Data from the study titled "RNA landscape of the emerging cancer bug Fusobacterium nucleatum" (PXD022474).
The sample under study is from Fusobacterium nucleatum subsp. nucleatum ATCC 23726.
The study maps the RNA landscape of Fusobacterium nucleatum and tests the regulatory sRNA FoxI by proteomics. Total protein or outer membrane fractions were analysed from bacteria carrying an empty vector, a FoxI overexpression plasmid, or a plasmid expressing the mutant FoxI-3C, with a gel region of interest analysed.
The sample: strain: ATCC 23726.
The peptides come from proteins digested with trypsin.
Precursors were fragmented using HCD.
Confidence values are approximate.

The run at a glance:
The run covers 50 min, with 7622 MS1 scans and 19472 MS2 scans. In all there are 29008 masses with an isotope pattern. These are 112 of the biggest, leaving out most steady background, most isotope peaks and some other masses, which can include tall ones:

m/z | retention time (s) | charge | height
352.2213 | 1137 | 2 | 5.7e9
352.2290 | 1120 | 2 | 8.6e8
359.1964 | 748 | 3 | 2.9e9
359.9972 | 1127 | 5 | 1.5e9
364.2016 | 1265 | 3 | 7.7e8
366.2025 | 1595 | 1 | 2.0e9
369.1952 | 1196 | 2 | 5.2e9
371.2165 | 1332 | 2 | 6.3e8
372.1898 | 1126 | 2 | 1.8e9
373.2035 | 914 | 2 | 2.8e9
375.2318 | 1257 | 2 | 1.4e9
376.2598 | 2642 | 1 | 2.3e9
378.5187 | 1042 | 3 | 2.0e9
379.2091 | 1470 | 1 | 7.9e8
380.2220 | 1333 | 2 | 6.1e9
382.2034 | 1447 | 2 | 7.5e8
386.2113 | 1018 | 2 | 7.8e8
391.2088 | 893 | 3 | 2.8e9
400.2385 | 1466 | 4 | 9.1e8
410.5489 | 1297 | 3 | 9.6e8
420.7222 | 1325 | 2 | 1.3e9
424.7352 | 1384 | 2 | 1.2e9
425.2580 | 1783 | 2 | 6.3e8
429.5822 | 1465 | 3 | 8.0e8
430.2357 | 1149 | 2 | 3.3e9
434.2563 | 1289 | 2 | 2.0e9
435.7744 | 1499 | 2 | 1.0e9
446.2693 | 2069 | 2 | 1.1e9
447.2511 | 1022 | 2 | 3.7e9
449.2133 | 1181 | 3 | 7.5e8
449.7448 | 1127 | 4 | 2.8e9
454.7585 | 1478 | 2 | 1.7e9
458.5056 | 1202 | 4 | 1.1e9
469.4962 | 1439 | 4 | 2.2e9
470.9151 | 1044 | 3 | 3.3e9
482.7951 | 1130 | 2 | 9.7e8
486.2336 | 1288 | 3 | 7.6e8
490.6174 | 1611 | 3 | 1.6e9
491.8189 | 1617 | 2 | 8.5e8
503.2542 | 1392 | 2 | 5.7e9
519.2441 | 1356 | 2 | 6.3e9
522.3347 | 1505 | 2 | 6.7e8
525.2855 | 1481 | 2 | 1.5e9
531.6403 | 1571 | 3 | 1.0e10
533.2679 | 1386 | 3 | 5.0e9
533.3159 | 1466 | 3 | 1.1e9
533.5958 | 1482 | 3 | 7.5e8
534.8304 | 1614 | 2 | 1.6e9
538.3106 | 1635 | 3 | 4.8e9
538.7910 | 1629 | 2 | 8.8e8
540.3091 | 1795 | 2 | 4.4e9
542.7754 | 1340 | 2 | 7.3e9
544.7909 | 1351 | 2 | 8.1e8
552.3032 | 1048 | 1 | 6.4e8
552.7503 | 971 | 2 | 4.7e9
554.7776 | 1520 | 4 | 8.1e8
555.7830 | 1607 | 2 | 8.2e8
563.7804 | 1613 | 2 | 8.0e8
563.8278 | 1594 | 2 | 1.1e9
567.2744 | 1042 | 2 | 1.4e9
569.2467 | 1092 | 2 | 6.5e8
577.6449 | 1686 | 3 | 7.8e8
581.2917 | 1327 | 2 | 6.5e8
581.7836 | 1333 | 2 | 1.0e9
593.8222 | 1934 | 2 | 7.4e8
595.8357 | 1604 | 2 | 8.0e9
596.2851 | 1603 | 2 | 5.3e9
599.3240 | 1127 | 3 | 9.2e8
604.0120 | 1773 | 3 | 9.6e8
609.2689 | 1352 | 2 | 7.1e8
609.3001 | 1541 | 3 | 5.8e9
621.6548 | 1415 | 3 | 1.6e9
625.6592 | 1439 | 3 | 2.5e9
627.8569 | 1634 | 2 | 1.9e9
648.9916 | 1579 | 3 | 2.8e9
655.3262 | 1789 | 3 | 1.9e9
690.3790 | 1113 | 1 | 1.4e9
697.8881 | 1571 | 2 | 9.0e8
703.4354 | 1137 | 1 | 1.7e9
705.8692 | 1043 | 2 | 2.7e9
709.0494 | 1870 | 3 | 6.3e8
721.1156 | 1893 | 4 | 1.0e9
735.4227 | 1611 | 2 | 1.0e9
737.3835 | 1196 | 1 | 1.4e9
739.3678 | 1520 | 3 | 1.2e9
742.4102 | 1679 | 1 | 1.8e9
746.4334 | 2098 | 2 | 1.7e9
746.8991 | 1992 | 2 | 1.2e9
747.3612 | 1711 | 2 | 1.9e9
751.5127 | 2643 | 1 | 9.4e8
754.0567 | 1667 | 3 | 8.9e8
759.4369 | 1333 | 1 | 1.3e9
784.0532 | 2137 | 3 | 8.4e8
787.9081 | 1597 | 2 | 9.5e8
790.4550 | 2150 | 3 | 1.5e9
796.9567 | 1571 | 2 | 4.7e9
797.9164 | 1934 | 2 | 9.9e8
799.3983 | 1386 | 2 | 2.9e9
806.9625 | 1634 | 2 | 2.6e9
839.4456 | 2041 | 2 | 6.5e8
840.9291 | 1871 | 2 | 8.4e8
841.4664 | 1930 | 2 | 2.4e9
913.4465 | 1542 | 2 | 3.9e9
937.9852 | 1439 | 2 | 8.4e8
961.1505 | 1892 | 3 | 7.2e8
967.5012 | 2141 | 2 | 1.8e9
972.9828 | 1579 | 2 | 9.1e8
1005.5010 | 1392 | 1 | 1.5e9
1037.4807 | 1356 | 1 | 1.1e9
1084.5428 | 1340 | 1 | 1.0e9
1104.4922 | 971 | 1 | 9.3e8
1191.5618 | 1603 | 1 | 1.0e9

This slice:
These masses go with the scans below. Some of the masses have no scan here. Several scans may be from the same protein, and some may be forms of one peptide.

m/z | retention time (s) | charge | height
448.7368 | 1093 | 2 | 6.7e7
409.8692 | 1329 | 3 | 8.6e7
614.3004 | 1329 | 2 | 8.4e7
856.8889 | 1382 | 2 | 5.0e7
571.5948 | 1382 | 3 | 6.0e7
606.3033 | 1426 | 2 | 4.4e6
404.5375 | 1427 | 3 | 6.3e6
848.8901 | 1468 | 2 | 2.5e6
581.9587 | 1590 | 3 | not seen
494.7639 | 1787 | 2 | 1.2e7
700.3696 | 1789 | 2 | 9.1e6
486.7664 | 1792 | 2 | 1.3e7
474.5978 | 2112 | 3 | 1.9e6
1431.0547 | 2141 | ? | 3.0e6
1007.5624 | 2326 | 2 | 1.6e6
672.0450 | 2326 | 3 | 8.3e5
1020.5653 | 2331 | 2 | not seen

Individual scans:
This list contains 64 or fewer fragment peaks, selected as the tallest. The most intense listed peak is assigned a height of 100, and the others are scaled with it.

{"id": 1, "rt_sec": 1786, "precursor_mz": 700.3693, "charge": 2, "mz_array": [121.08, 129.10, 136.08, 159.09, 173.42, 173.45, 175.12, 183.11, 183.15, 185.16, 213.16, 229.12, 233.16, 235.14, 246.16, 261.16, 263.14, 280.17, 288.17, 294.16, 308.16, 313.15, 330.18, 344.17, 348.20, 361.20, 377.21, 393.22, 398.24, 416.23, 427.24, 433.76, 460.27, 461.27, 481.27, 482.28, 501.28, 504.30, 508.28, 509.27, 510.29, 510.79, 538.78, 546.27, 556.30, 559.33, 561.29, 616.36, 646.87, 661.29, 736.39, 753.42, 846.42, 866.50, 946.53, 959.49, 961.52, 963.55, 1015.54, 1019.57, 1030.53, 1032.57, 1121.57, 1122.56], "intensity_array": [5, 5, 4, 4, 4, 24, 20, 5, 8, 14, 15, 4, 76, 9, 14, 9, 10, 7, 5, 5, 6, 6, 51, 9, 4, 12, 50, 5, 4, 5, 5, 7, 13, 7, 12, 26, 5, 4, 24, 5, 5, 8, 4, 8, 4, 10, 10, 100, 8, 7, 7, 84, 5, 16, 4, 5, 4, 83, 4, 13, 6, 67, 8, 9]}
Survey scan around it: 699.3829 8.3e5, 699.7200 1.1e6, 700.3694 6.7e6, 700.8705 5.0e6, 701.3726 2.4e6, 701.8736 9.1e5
Fragment annotation: no assignments
Suggested sequence: none found

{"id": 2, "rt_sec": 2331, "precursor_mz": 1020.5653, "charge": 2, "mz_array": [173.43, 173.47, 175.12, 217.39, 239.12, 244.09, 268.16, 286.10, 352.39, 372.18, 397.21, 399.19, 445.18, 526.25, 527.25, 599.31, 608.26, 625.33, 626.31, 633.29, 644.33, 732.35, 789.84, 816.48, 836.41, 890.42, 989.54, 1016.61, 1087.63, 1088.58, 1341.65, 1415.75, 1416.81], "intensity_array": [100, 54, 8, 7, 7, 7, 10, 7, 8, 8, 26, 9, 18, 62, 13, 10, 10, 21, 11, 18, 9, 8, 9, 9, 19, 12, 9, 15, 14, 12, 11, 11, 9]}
Fragment annotation:
b_3	268.16
b_4	397.21
b_5	526.25
b_6	625.33
y_7	816.48
y_9	1016.61
y_10	1087.63
Suggested sequence: [Delta:H(2)C(2)]-AGIEEVSQLASLSLNELLK
Match confidence: tentative, 40%
Next best: none of these [tentative, 60%]

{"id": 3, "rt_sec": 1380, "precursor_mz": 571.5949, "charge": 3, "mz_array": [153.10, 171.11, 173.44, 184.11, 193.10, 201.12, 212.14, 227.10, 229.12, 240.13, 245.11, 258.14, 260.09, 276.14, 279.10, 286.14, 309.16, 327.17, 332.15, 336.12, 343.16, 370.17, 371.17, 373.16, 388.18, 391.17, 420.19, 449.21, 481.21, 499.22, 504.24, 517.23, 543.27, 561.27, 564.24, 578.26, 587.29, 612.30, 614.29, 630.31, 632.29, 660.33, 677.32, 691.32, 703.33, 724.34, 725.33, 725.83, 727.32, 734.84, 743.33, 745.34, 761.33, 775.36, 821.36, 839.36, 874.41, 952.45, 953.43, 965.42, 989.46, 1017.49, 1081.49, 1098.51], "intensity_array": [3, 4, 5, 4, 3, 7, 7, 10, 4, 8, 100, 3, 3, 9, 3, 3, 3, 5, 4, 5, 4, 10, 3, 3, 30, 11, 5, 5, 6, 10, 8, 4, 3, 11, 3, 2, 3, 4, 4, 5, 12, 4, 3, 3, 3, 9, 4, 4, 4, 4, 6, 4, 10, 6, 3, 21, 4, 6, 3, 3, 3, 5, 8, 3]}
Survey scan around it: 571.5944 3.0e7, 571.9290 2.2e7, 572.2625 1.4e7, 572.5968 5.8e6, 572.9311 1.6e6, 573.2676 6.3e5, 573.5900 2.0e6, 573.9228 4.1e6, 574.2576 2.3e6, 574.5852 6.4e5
Fragment annotation:
LG internal	171.11
DL-28 internal	201.12
b_2-64	212.14
y_2-18	227.10
DL internal	229.12
y_2	245.11
N[Deamidated]GS internal	260.09
b_2	276.14
YD internal	279.10
DLG internal	286.14
b_3-64	327.17
y_3	332.15
GYD internal	336.12
KN[Deamidated]GS internal	388.18
b_3	391.17
b_7^2	420.19
DLGY internal	449.21
b_5	561.27
y_6-18	614.29
y_6	632.29
b_6-64	660.33
b_12^2	691.32
b_6	724.34
b_13-18^2	725.83
b_13^2	734.84
y_7-18	743.33
y_7	761.33
b_7-64	775.36
b_7	839.36
y_8	874.41
b_8	952.45
b_9-64	1017.49
b_9	1081.49
Suggested sequence: M[Oxidation]KDLGYDLEKN[Deamidated]GSPE
Match confidence: good, 95%

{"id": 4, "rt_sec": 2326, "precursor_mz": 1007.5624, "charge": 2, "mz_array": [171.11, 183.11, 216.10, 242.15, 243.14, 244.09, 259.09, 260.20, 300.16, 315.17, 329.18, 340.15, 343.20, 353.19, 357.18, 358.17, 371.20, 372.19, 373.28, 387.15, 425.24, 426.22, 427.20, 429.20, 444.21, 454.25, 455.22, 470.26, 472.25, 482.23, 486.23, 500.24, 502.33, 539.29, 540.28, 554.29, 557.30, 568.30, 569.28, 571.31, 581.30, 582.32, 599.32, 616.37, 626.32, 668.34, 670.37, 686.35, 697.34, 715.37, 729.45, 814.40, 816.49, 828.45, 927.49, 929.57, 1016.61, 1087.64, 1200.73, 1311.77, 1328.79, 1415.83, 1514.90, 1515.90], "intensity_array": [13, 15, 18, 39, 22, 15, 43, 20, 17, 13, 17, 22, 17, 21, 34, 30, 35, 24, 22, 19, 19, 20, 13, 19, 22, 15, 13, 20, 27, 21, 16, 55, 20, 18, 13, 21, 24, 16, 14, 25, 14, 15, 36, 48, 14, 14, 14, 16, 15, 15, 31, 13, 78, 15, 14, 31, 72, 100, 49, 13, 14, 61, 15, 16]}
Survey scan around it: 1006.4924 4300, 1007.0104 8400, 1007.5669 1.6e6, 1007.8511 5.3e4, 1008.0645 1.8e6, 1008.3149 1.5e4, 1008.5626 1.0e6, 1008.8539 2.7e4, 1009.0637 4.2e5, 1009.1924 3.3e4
Fragment annotation:
GI internal	171.11
SQ internal	216.10
b_3	242.15
IE internal	243.14
NE internal	244.09
EE internal	259.09
y_2	260.20
GIE internal	300.16
VSQ internal	315.17
SQL internal	329.18
EEV-18 internal	340.15
a_4	343.20
b_4-18	353.19
LNE internal	357.18
EEV internal	358.17
b_4	371.20
y_3	373.28
EVSQ internal	444.21
LNEL internal	470.26
b_5-18	482.23
b_5	500.24
y_4	502.33
a_6	571.31
b_6-18	581.30
b_6	599.32
y_5	616.37
b_7-18	668.34
b_7	686.35
y_6	729.45
b_8	814.40
y_7	816.49
b_9	927.49
y_8	929.57
y_9	1016.61
y_10	1087.64
y_11	1200.73
y_12-17	1311.77
y_12	1328.79
y_13	1415.83
y_14	1514.90
y_14 M+1	1515.90
Suggested sequence: AGIEEVSQLASLSLNELLK
Match confidence: firm, 99%

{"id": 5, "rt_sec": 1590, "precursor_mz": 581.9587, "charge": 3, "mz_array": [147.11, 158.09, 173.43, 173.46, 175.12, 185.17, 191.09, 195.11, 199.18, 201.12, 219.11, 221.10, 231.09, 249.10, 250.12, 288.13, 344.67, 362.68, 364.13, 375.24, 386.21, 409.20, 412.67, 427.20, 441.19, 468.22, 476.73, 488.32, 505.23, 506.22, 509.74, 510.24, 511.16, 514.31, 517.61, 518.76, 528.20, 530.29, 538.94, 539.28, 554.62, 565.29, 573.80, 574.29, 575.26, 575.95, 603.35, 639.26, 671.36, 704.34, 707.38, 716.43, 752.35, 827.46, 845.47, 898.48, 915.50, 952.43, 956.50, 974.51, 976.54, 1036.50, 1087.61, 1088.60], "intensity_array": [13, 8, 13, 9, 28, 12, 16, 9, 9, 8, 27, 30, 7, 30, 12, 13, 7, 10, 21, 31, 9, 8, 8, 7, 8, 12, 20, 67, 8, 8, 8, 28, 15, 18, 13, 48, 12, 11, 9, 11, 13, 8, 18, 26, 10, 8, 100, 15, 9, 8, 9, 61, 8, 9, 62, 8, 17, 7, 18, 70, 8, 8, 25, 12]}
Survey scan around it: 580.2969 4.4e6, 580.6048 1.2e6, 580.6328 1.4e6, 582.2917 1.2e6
Fragment annotation:
y_1-17	158.09
y_1	175.12
TV internal	201.12
b_2-18	249.10
b_3-18	364.13
y_3	375.24
b_7-18^2	441.19
y_4	488.32
b_4-18	511.16
y_13^3	538.94
y_13^3 M+1	539.28
precursor-18^3	575.95
y_5	603.35
b_5-18	639.26
y_6	716.43
y_7-18	827.46
y_7	845.47
y_8	974.51
y_9	1087.61
Suggested sequence: [Acetyl]-SHDM[Oxidation]KIEELDLTVR
Match confidence: good, 90%

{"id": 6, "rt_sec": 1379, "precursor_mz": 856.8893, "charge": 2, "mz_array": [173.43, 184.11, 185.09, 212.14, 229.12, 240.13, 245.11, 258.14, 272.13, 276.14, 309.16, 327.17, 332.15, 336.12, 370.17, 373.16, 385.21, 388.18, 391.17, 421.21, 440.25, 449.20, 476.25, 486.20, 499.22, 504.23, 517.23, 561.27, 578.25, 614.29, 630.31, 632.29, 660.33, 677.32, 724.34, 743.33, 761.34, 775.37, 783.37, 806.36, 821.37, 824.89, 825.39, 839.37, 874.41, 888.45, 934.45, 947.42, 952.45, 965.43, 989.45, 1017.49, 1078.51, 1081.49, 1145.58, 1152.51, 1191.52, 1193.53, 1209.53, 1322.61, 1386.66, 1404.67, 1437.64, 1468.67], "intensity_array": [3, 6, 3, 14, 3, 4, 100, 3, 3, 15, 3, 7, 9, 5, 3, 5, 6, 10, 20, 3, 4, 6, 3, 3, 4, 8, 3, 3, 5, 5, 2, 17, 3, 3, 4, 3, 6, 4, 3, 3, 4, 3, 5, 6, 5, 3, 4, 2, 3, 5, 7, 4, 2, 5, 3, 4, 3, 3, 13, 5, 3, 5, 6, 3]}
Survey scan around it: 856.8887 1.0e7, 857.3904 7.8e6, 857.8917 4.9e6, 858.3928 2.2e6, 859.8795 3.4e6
Same neutral mass as scan 3, at another charge and at about the same time. The peaks in common include that scan's b_7, b_8, b_9, y_2, y_3, y_6, y_7 and y_8.
Fragment annotation:
SP internal	185.09
b_2-64	212.14
DL internal	229.12
y_2	245.11
b_2	276.14
b_3-64	327.17
y_3	332.15
GYD internal	336.12
b_3-18	373.16
KN[Deamidated]GS internal	388.18
b_3	391.17
b_4-64	440.25
DLGY internal	449.20
b_5	561.27
y_6-18	614.29
y_6	632.29
b_6	724.34
y_7-18	743.33
y_7	761.34
b_7-64	775.37
b_14^2	783.37
precursor-64^2	824.89
precursor-64^2 M+1	825.39
b_7	839.37
y_8	874.41
b_8-64	888.45
b_8	952.45
y_9	989.45
b_9-64	1017.49
b_9	1081.49
b_10-64	1145.58
y_10	1152.51
y_11-18	1191.52
y_11	1209.53
y_12	1322.61
b_13-64	1404.67
y_13	1437.64
b_13	1468.67
Suggested sequence: M[Oxidation]KDLGYDLEKN[Deamidated]GSPE
Match confidence: good, 95%

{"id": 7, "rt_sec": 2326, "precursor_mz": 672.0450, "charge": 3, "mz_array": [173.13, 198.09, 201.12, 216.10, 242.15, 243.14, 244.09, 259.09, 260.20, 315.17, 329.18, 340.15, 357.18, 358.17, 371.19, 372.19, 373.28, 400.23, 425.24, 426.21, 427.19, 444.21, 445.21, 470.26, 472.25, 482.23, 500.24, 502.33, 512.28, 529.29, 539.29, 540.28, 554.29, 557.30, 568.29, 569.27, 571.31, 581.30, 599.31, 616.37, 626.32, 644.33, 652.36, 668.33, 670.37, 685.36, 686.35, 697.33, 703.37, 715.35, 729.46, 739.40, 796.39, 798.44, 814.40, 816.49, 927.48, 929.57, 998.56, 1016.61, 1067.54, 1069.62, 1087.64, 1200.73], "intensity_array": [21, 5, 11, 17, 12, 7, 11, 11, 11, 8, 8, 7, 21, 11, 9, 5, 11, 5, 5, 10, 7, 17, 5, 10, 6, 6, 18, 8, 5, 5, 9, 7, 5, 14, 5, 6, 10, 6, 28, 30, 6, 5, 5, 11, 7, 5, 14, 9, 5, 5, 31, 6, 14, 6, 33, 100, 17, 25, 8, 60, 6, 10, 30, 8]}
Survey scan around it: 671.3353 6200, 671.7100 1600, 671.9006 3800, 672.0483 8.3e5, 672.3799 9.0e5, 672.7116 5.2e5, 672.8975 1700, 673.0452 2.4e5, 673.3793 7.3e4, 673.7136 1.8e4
Same neutral mass as scan 4, at another charge and at about the same time. The peaks in common include scan 4's y_4, y_5, y_6, y_7, y_8, y_9, y_10 and y_11.
Fragment annotation:
SL-28 internal	173.13
SQ-18 internal	198.09
SL internal	201.12
SQ internal	216.10
b_3	242.15
IE internal	243.14
NE internal	244.09
EE internal	259.09
y_2	260.20
VSQ internal	315.17
SQL internal	329.18
LNE internal	357.18
b_4	371.19
y_3	373.28
EVSQ internal	444.21
LNEL internal	470.26
b_5-18	482.23
b_5	500.24
y_4	502.33
a_6	571.31
b_6-18	581.30
b_6	599.31
y_5	616.37
b_7-18	668.33
b_7	686.35
y_6	729.46
b_8-18	796.39
b_8	814.40
y_7	816.49
b_9	927.48
y_8	929.57
y_9	1016.61
b_11-18	1067.54
y_10-18	1069.62
y_10	1087.64
y_11	1200.73
Suggested sequence: AGIEEVSQLASLSLNELLK
Match confidence: good, 90%

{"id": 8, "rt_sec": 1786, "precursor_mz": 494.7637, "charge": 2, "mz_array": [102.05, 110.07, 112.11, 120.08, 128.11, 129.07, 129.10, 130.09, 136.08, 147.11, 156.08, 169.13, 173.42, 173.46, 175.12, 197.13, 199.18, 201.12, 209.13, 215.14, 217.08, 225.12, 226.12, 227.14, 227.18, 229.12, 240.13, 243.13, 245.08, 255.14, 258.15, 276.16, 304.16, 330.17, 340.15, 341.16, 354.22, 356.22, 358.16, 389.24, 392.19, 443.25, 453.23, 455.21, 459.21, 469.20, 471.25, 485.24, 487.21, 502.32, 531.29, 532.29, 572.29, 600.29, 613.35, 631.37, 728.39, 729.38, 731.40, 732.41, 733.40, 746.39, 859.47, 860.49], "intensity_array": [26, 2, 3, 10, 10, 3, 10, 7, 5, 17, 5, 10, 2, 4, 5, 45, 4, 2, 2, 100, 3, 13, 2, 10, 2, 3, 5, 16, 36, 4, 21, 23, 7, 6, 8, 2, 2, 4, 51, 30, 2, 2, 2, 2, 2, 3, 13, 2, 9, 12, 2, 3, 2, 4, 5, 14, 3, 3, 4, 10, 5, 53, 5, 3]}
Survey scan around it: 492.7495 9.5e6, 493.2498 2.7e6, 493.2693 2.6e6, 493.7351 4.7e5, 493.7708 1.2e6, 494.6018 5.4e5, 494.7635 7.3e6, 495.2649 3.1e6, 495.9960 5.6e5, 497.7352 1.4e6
Fragment annotation:
a_1	102.05
y_1-18	129.10
y_1-17	130.09
y_1	147.11
IL-28 internal	199.18
LD-28 internal	201.12
a_2	215.14
DE-28 internal	217.08
b_2-18	225.12
IL internal	227.18
LD internal	229.12
b_2	243.13
DE internal	245.08
y_2-18	258.15
y_2	276.16
a_3	330.17
b_3-18	340.15
EIL internal	356.22
b_3	358.16
y_3	389.24
a_4	459.21
b_4-18	469.20
LDEI internal	471.25
b_4	487.21
y_4	502.32
a_5	572.29
b_5	600.29
y_5-18	613.35
y_5	631.37
y_6-18	728.39
y_6-17	729.38
y_6	746.39
y_7	859.47
Suggested sequence: [Acetyl]-SLDEILEK
Match confidence: good, 90%

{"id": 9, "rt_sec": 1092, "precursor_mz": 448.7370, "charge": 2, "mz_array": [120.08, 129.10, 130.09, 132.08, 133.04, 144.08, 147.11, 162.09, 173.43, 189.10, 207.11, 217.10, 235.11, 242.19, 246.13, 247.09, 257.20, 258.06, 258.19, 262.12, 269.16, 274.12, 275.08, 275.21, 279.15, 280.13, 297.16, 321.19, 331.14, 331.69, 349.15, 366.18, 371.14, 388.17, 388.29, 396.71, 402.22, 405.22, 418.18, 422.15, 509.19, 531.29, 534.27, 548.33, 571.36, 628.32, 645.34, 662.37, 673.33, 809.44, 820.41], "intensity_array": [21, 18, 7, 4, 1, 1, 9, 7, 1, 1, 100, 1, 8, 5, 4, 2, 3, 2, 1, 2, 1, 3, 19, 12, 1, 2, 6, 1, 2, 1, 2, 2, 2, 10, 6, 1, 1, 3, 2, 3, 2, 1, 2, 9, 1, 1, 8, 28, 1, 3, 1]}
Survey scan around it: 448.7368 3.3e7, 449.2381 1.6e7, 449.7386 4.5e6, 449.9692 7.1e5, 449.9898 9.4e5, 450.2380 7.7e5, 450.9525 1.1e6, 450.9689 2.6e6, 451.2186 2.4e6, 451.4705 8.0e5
Fragment annotation:
F immonium	120.08
y_1-18	129.10
y_1-17	130.09
C(cam) immonium	133.04
y_1	147.11
a_2	207.11
b_2-18	217.10
b_2	235.11
LK internal	242.19
C[Carbamidomethyl]L-28 internal	246.13
NC[Carbamidomethyl]-28 internal	247.09
y_2-18	257.20
y_2-17	258.19
FN internal	262.12
C[Carbamidomethyl]L internal	274.12
NC[Carbamidomethyl] internal	275.08
y_2	275.21
b_3-18	331.14
y_5^2	331.69
b_3	349.15
NC[Carbamidomethyl]L internal	388.17
y_3	388.29
y_6-17^2	396.71
C[Carbamidomethyl]LK internal	402.22
y_6^2	405.22
FNC[Carbamidomethyl] internal	422.15
b_4	509.19
y_4-17	531.29
y_4	548.33
y_5-17	645.34
y_5	662.37
y_6	809.44
Suggested sequence: SFNC[Carbamidomethyl]LKK
Match confidence: firm, 99%

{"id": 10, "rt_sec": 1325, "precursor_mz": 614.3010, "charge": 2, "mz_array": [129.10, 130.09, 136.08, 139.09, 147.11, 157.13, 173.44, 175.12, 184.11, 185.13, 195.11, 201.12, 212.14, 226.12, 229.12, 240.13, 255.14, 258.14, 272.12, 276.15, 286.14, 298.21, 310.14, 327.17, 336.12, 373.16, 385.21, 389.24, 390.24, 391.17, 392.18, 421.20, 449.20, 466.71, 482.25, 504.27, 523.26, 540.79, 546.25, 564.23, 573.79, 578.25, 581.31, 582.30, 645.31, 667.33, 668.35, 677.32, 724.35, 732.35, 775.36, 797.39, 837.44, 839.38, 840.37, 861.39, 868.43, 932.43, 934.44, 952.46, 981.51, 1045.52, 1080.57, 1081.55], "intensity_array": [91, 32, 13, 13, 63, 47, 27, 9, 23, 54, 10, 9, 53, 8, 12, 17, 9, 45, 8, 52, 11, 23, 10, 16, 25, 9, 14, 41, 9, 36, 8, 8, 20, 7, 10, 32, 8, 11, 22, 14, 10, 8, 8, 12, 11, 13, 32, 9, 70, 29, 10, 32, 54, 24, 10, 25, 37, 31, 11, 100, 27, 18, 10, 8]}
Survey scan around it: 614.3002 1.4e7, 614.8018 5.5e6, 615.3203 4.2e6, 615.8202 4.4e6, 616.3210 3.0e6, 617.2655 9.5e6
Relative to scan 3, this peptide measures about 485.18 Da lighter. Recurring here: that scan's b_3 and b_8. Moved by the same mass: scan 3's y_8 to 389.24 (y_3 here).
Fragment annotation:
y_1-18	129.10
y_1-17	130.09
Y immonium	136.08
y_1	147.11
b_2-64	212.14
y_2-18	258.14
b_3-64	327.17
GYD internal	336.12
b_3-18	373.16
y_3	389.24
b_3	391.17
DLGY internal	449.20
y_4	504.27
y_9^2	540.79
precursor-64^2	582.30
y_5	667.33
y_6	724.35
b_7-64	775.36
y_7	837.44
b_8-18	934.44
b_8	952.46
y_9	1080.57
Suggested sequence: M[Oxidation]KDLGYDLEK
Match confidence: firm, 99%

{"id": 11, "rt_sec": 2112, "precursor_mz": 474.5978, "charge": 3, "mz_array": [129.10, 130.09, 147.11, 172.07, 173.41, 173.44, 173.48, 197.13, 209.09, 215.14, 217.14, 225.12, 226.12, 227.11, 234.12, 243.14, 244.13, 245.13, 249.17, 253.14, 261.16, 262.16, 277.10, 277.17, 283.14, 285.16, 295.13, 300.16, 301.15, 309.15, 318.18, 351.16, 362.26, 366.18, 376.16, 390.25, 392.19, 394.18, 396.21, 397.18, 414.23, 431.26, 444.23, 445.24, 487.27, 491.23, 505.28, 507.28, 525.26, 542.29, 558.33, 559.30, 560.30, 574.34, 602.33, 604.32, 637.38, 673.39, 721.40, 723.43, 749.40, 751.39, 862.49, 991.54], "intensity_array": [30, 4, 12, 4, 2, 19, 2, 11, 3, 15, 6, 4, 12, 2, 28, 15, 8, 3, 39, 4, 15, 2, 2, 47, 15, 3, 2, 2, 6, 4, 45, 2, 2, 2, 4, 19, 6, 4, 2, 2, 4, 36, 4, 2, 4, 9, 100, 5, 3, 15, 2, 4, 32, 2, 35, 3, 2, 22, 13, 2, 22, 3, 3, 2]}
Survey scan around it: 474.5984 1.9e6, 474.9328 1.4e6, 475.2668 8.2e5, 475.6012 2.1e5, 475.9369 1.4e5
Fragment annotation:
y_1-18	129.10
y_1-17	130.09
y_1	147.11
GN internal	172.07
LE-28 internal	215.14
PF-28 internal	217.14
LE-18 internal	225.12
LE internal	243.14
y_2-17	244.13
PF internal	245.13
a_2	249.17
b_4^2	253.14
y_2	261.16
b_2	277.17
IGN internal	285.16
EIG internal	300.16
y_3-17	301.15
y_3	318.18
a_3	362.26
b_3	390.25
y_4-17	414.23
y_4	431.26
b_4-18	487.27
b_4	505.28
y_5-18	542.29
y_5	560.30
b_5	602.33
y_6	673.39
a_6	721.40
b_6	749.40
b_7	862.49
Suggested sequence: [Delta:H(2)C(2)]-LHLDPFLEIGNK
Match confidence: good, 90%

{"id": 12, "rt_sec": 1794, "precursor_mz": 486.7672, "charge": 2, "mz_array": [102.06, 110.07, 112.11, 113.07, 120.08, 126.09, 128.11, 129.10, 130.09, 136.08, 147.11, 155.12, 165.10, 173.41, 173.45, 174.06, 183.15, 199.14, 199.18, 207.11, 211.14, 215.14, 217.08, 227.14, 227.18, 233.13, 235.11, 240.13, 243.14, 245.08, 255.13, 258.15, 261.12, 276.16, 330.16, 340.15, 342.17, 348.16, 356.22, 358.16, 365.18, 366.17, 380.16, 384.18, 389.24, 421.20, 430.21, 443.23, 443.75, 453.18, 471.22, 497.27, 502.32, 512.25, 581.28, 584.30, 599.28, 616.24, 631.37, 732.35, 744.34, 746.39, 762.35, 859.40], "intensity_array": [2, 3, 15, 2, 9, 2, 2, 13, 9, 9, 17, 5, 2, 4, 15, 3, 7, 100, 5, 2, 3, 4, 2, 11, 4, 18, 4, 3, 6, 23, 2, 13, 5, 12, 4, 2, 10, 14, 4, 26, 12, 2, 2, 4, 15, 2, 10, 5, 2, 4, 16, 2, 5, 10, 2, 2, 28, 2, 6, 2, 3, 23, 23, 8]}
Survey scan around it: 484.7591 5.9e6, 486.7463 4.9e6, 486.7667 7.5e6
Compared with scan 8, the neutral mass is about 15.99 Da lighter. The peaks in common include that scan's y_1, y_2, y_3, y_4, y_5 and y_6. Shifted by that mass: scan 8's b_2 to 227.14, b_3 to 342.17, b_5 to 584.30.
Fragment annotation:
E immonium	102.06
y_1-18	129.10
y_1-17	130.09
y_1	147.11
a_2	199.14
IL-28 internal	199.18
EI-28 internal	215.14
DE-28 internal	217.08
b_2	227.14
IL internal	227.18
EI internal	243.14
DE internal	245.08
y_2-18	258.15
y_2	276.16
LDE-18 internal	340.15
b_3	342.17
EIL internal	356.22
LDE internal	358.16
y_6-17^2	365.18
y_3	389.24
y_4	502.32
b_5	584.30
y_5	631.37
y_6	746.39
Suggested sequence: [Delta:H(2)C(2)]-SLDEILEK
Match confidence: good, 90%

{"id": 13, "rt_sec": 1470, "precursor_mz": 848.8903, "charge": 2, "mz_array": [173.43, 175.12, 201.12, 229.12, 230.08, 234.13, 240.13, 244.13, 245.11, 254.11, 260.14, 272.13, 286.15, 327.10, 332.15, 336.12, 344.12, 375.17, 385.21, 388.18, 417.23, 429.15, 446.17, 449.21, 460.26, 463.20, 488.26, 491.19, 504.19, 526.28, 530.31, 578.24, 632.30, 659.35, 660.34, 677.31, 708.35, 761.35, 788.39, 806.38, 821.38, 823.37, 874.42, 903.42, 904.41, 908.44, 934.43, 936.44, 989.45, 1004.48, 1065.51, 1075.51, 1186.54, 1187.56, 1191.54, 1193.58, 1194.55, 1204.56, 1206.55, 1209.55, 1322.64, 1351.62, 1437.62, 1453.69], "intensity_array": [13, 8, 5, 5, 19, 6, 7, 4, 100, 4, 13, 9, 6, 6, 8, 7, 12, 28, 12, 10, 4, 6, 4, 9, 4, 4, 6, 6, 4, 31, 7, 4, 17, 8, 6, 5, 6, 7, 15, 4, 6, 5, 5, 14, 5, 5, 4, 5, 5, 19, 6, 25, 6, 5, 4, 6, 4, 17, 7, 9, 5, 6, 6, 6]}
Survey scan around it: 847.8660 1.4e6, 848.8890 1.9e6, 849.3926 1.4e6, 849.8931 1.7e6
Relative to scan 3, this peptide measures about 16.00 Da lighter. The peaks in common include scan 3's y_2, y_3, y_6, y_7 and y_8. Shifted by that mass: that scan's b_2 to 260.14, b_3 to 375.17, b_6 to 708.35, b_7 to 823.37, b_8 to 936.44.
Fragment annotation:
y_2	245.11
b_2	260.14
y_3	332.15
GYD internal	336.12
b_3	375.17
KN[Deamidated]GS internal	388.18
DLGY internal	449.21
b_4	488.26
y_5	504.19
y_6	632.30
b_6	708.35
y_7	761.35
b_7	823.37
y_8	874.42
b_8	936.44
y_9	989.45
b_9	1065.51
y_11-18	1191.54
b_10	1193.58
y_11	1209.55
y_12	1322.64
y_13	1437.62
Suggested sequence: MKDLGYDLEKN[Deamidated]GSPE
Match confidence: good, 95%

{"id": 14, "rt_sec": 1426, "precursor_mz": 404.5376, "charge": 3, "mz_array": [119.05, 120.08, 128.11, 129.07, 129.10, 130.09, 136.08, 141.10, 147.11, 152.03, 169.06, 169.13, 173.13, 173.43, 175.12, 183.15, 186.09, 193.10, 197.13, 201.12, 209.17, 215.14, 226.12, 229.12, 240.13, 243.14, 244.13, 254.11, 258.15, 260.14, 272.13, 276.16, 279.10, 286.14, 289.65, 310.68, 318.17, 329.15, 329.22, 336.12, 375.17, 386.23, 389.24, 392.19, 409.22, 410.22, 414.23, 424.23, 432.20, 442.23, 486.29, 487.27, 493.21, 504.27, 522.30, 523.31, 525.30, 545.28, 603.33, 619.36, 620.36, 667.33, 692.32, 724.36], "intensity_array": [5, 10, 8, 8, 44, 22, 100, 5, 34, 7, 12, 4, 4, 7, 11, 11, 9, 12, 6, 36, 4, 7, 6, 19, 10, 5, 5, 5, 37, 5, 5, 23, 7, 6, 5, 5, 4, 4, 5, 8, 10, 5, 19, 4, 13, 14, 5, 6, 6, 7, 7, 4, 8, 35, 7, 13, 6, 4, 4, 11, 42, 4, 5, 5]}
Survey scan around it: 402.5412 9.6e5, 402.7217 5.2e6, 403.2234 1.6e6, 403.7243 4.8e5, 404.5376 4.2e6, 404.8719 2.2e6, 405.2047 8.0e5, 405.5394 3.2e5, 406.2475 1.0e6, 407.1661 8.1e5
Against scan 10, the neutral mass is about 16.00 Da lighter. Recurring here: that scan's y_1, y_3, y_4, y_5 and y_6. Shifted by that mass: that scan's b_3 to 375.17.
Fragment annotation:
y_1-18	129.10
y_1-17	130.09
Y immonium	136.08
y_1	147.11
DL-28 internal	201.12
LE-28 internal	215.14
DL internal	229.12
LE internal	243.14
KD internal	244.13
y_2-18	258.15
b_2	260.14
y_2	276.16
YD internal	279.10
DLG internal	286.14
GYD internal	336.12
b_3	375.17
y_3	389.24
y_7-18^2	410.22
KDLG internal	414.23
y_4	504.27
b_5	545.28
y_5	667.33
y_6	724.36
Suggested sequence: MKDLGYDLEK
Match confidence: firm, 99%

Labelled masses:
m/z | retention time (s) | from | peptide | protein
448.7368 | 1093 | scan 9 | SFNC[Carbamidomethyl]LKK | rpoA
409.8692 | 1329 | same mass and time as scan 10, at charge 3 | M[Oxidation]KDLGYDLEK | rpoA
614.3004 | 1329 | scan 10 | M[Oxidation]KDLGYDLEK | rpoA
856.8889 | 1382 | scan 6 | M[Oxidation]KDLGYDLEKN[Deamidated]GSPE | rpoA
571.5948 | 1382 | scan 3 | M[Oxidation]KDLGYDLEKN[Deamidated]GSPE | rpoA
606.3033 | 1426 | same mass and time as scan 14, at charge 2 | MKDLGYDLEK | rpoA
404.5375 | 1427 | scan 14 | MKDLGYDLEK | rpoA
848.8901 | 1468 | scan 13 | MKDLGYDLEKN[Deamidated]GSPE | rpoA
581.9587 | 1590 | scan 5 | [Acetyl]-SHDM[Oxidation]KIEELDLTVR | rpoA
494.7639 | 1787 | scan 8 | [Acetyl]-SLDEILEK | rpoA
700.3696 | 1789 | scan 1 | unknown | -
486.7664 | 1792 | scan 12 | [Delta:H(2)C(2)]-SLDEILEK | rpoA
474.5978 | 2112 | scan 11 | [Delta:H(2)C(2)]-LHLDPFLEIGNK | rpoA
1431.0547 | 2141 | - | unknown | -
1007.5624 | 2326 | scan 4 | AGIEEVSQLASLSLNELLK | rpoA
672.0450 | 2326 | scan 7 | AGIEEVSQLASLSLNELLK | rpoA
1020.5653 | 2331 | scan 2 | [Delta:H(2)C(2)]-AGIEEVSQLASLSLNELLK (only a guess) | rpoA, if the peptide is right

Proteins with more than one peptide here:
- Scans 3, 4, 5, 6, 7, 8, 9, 10, 11, 12, 13 and 14: 7 peptides of DNA-directed RNA polymerase subunit alpha (rpoA, Q8RE44). These scans cover residues 221-232, 257-296 and 304-326 of its 326 residues. Scan 2 may belong here too.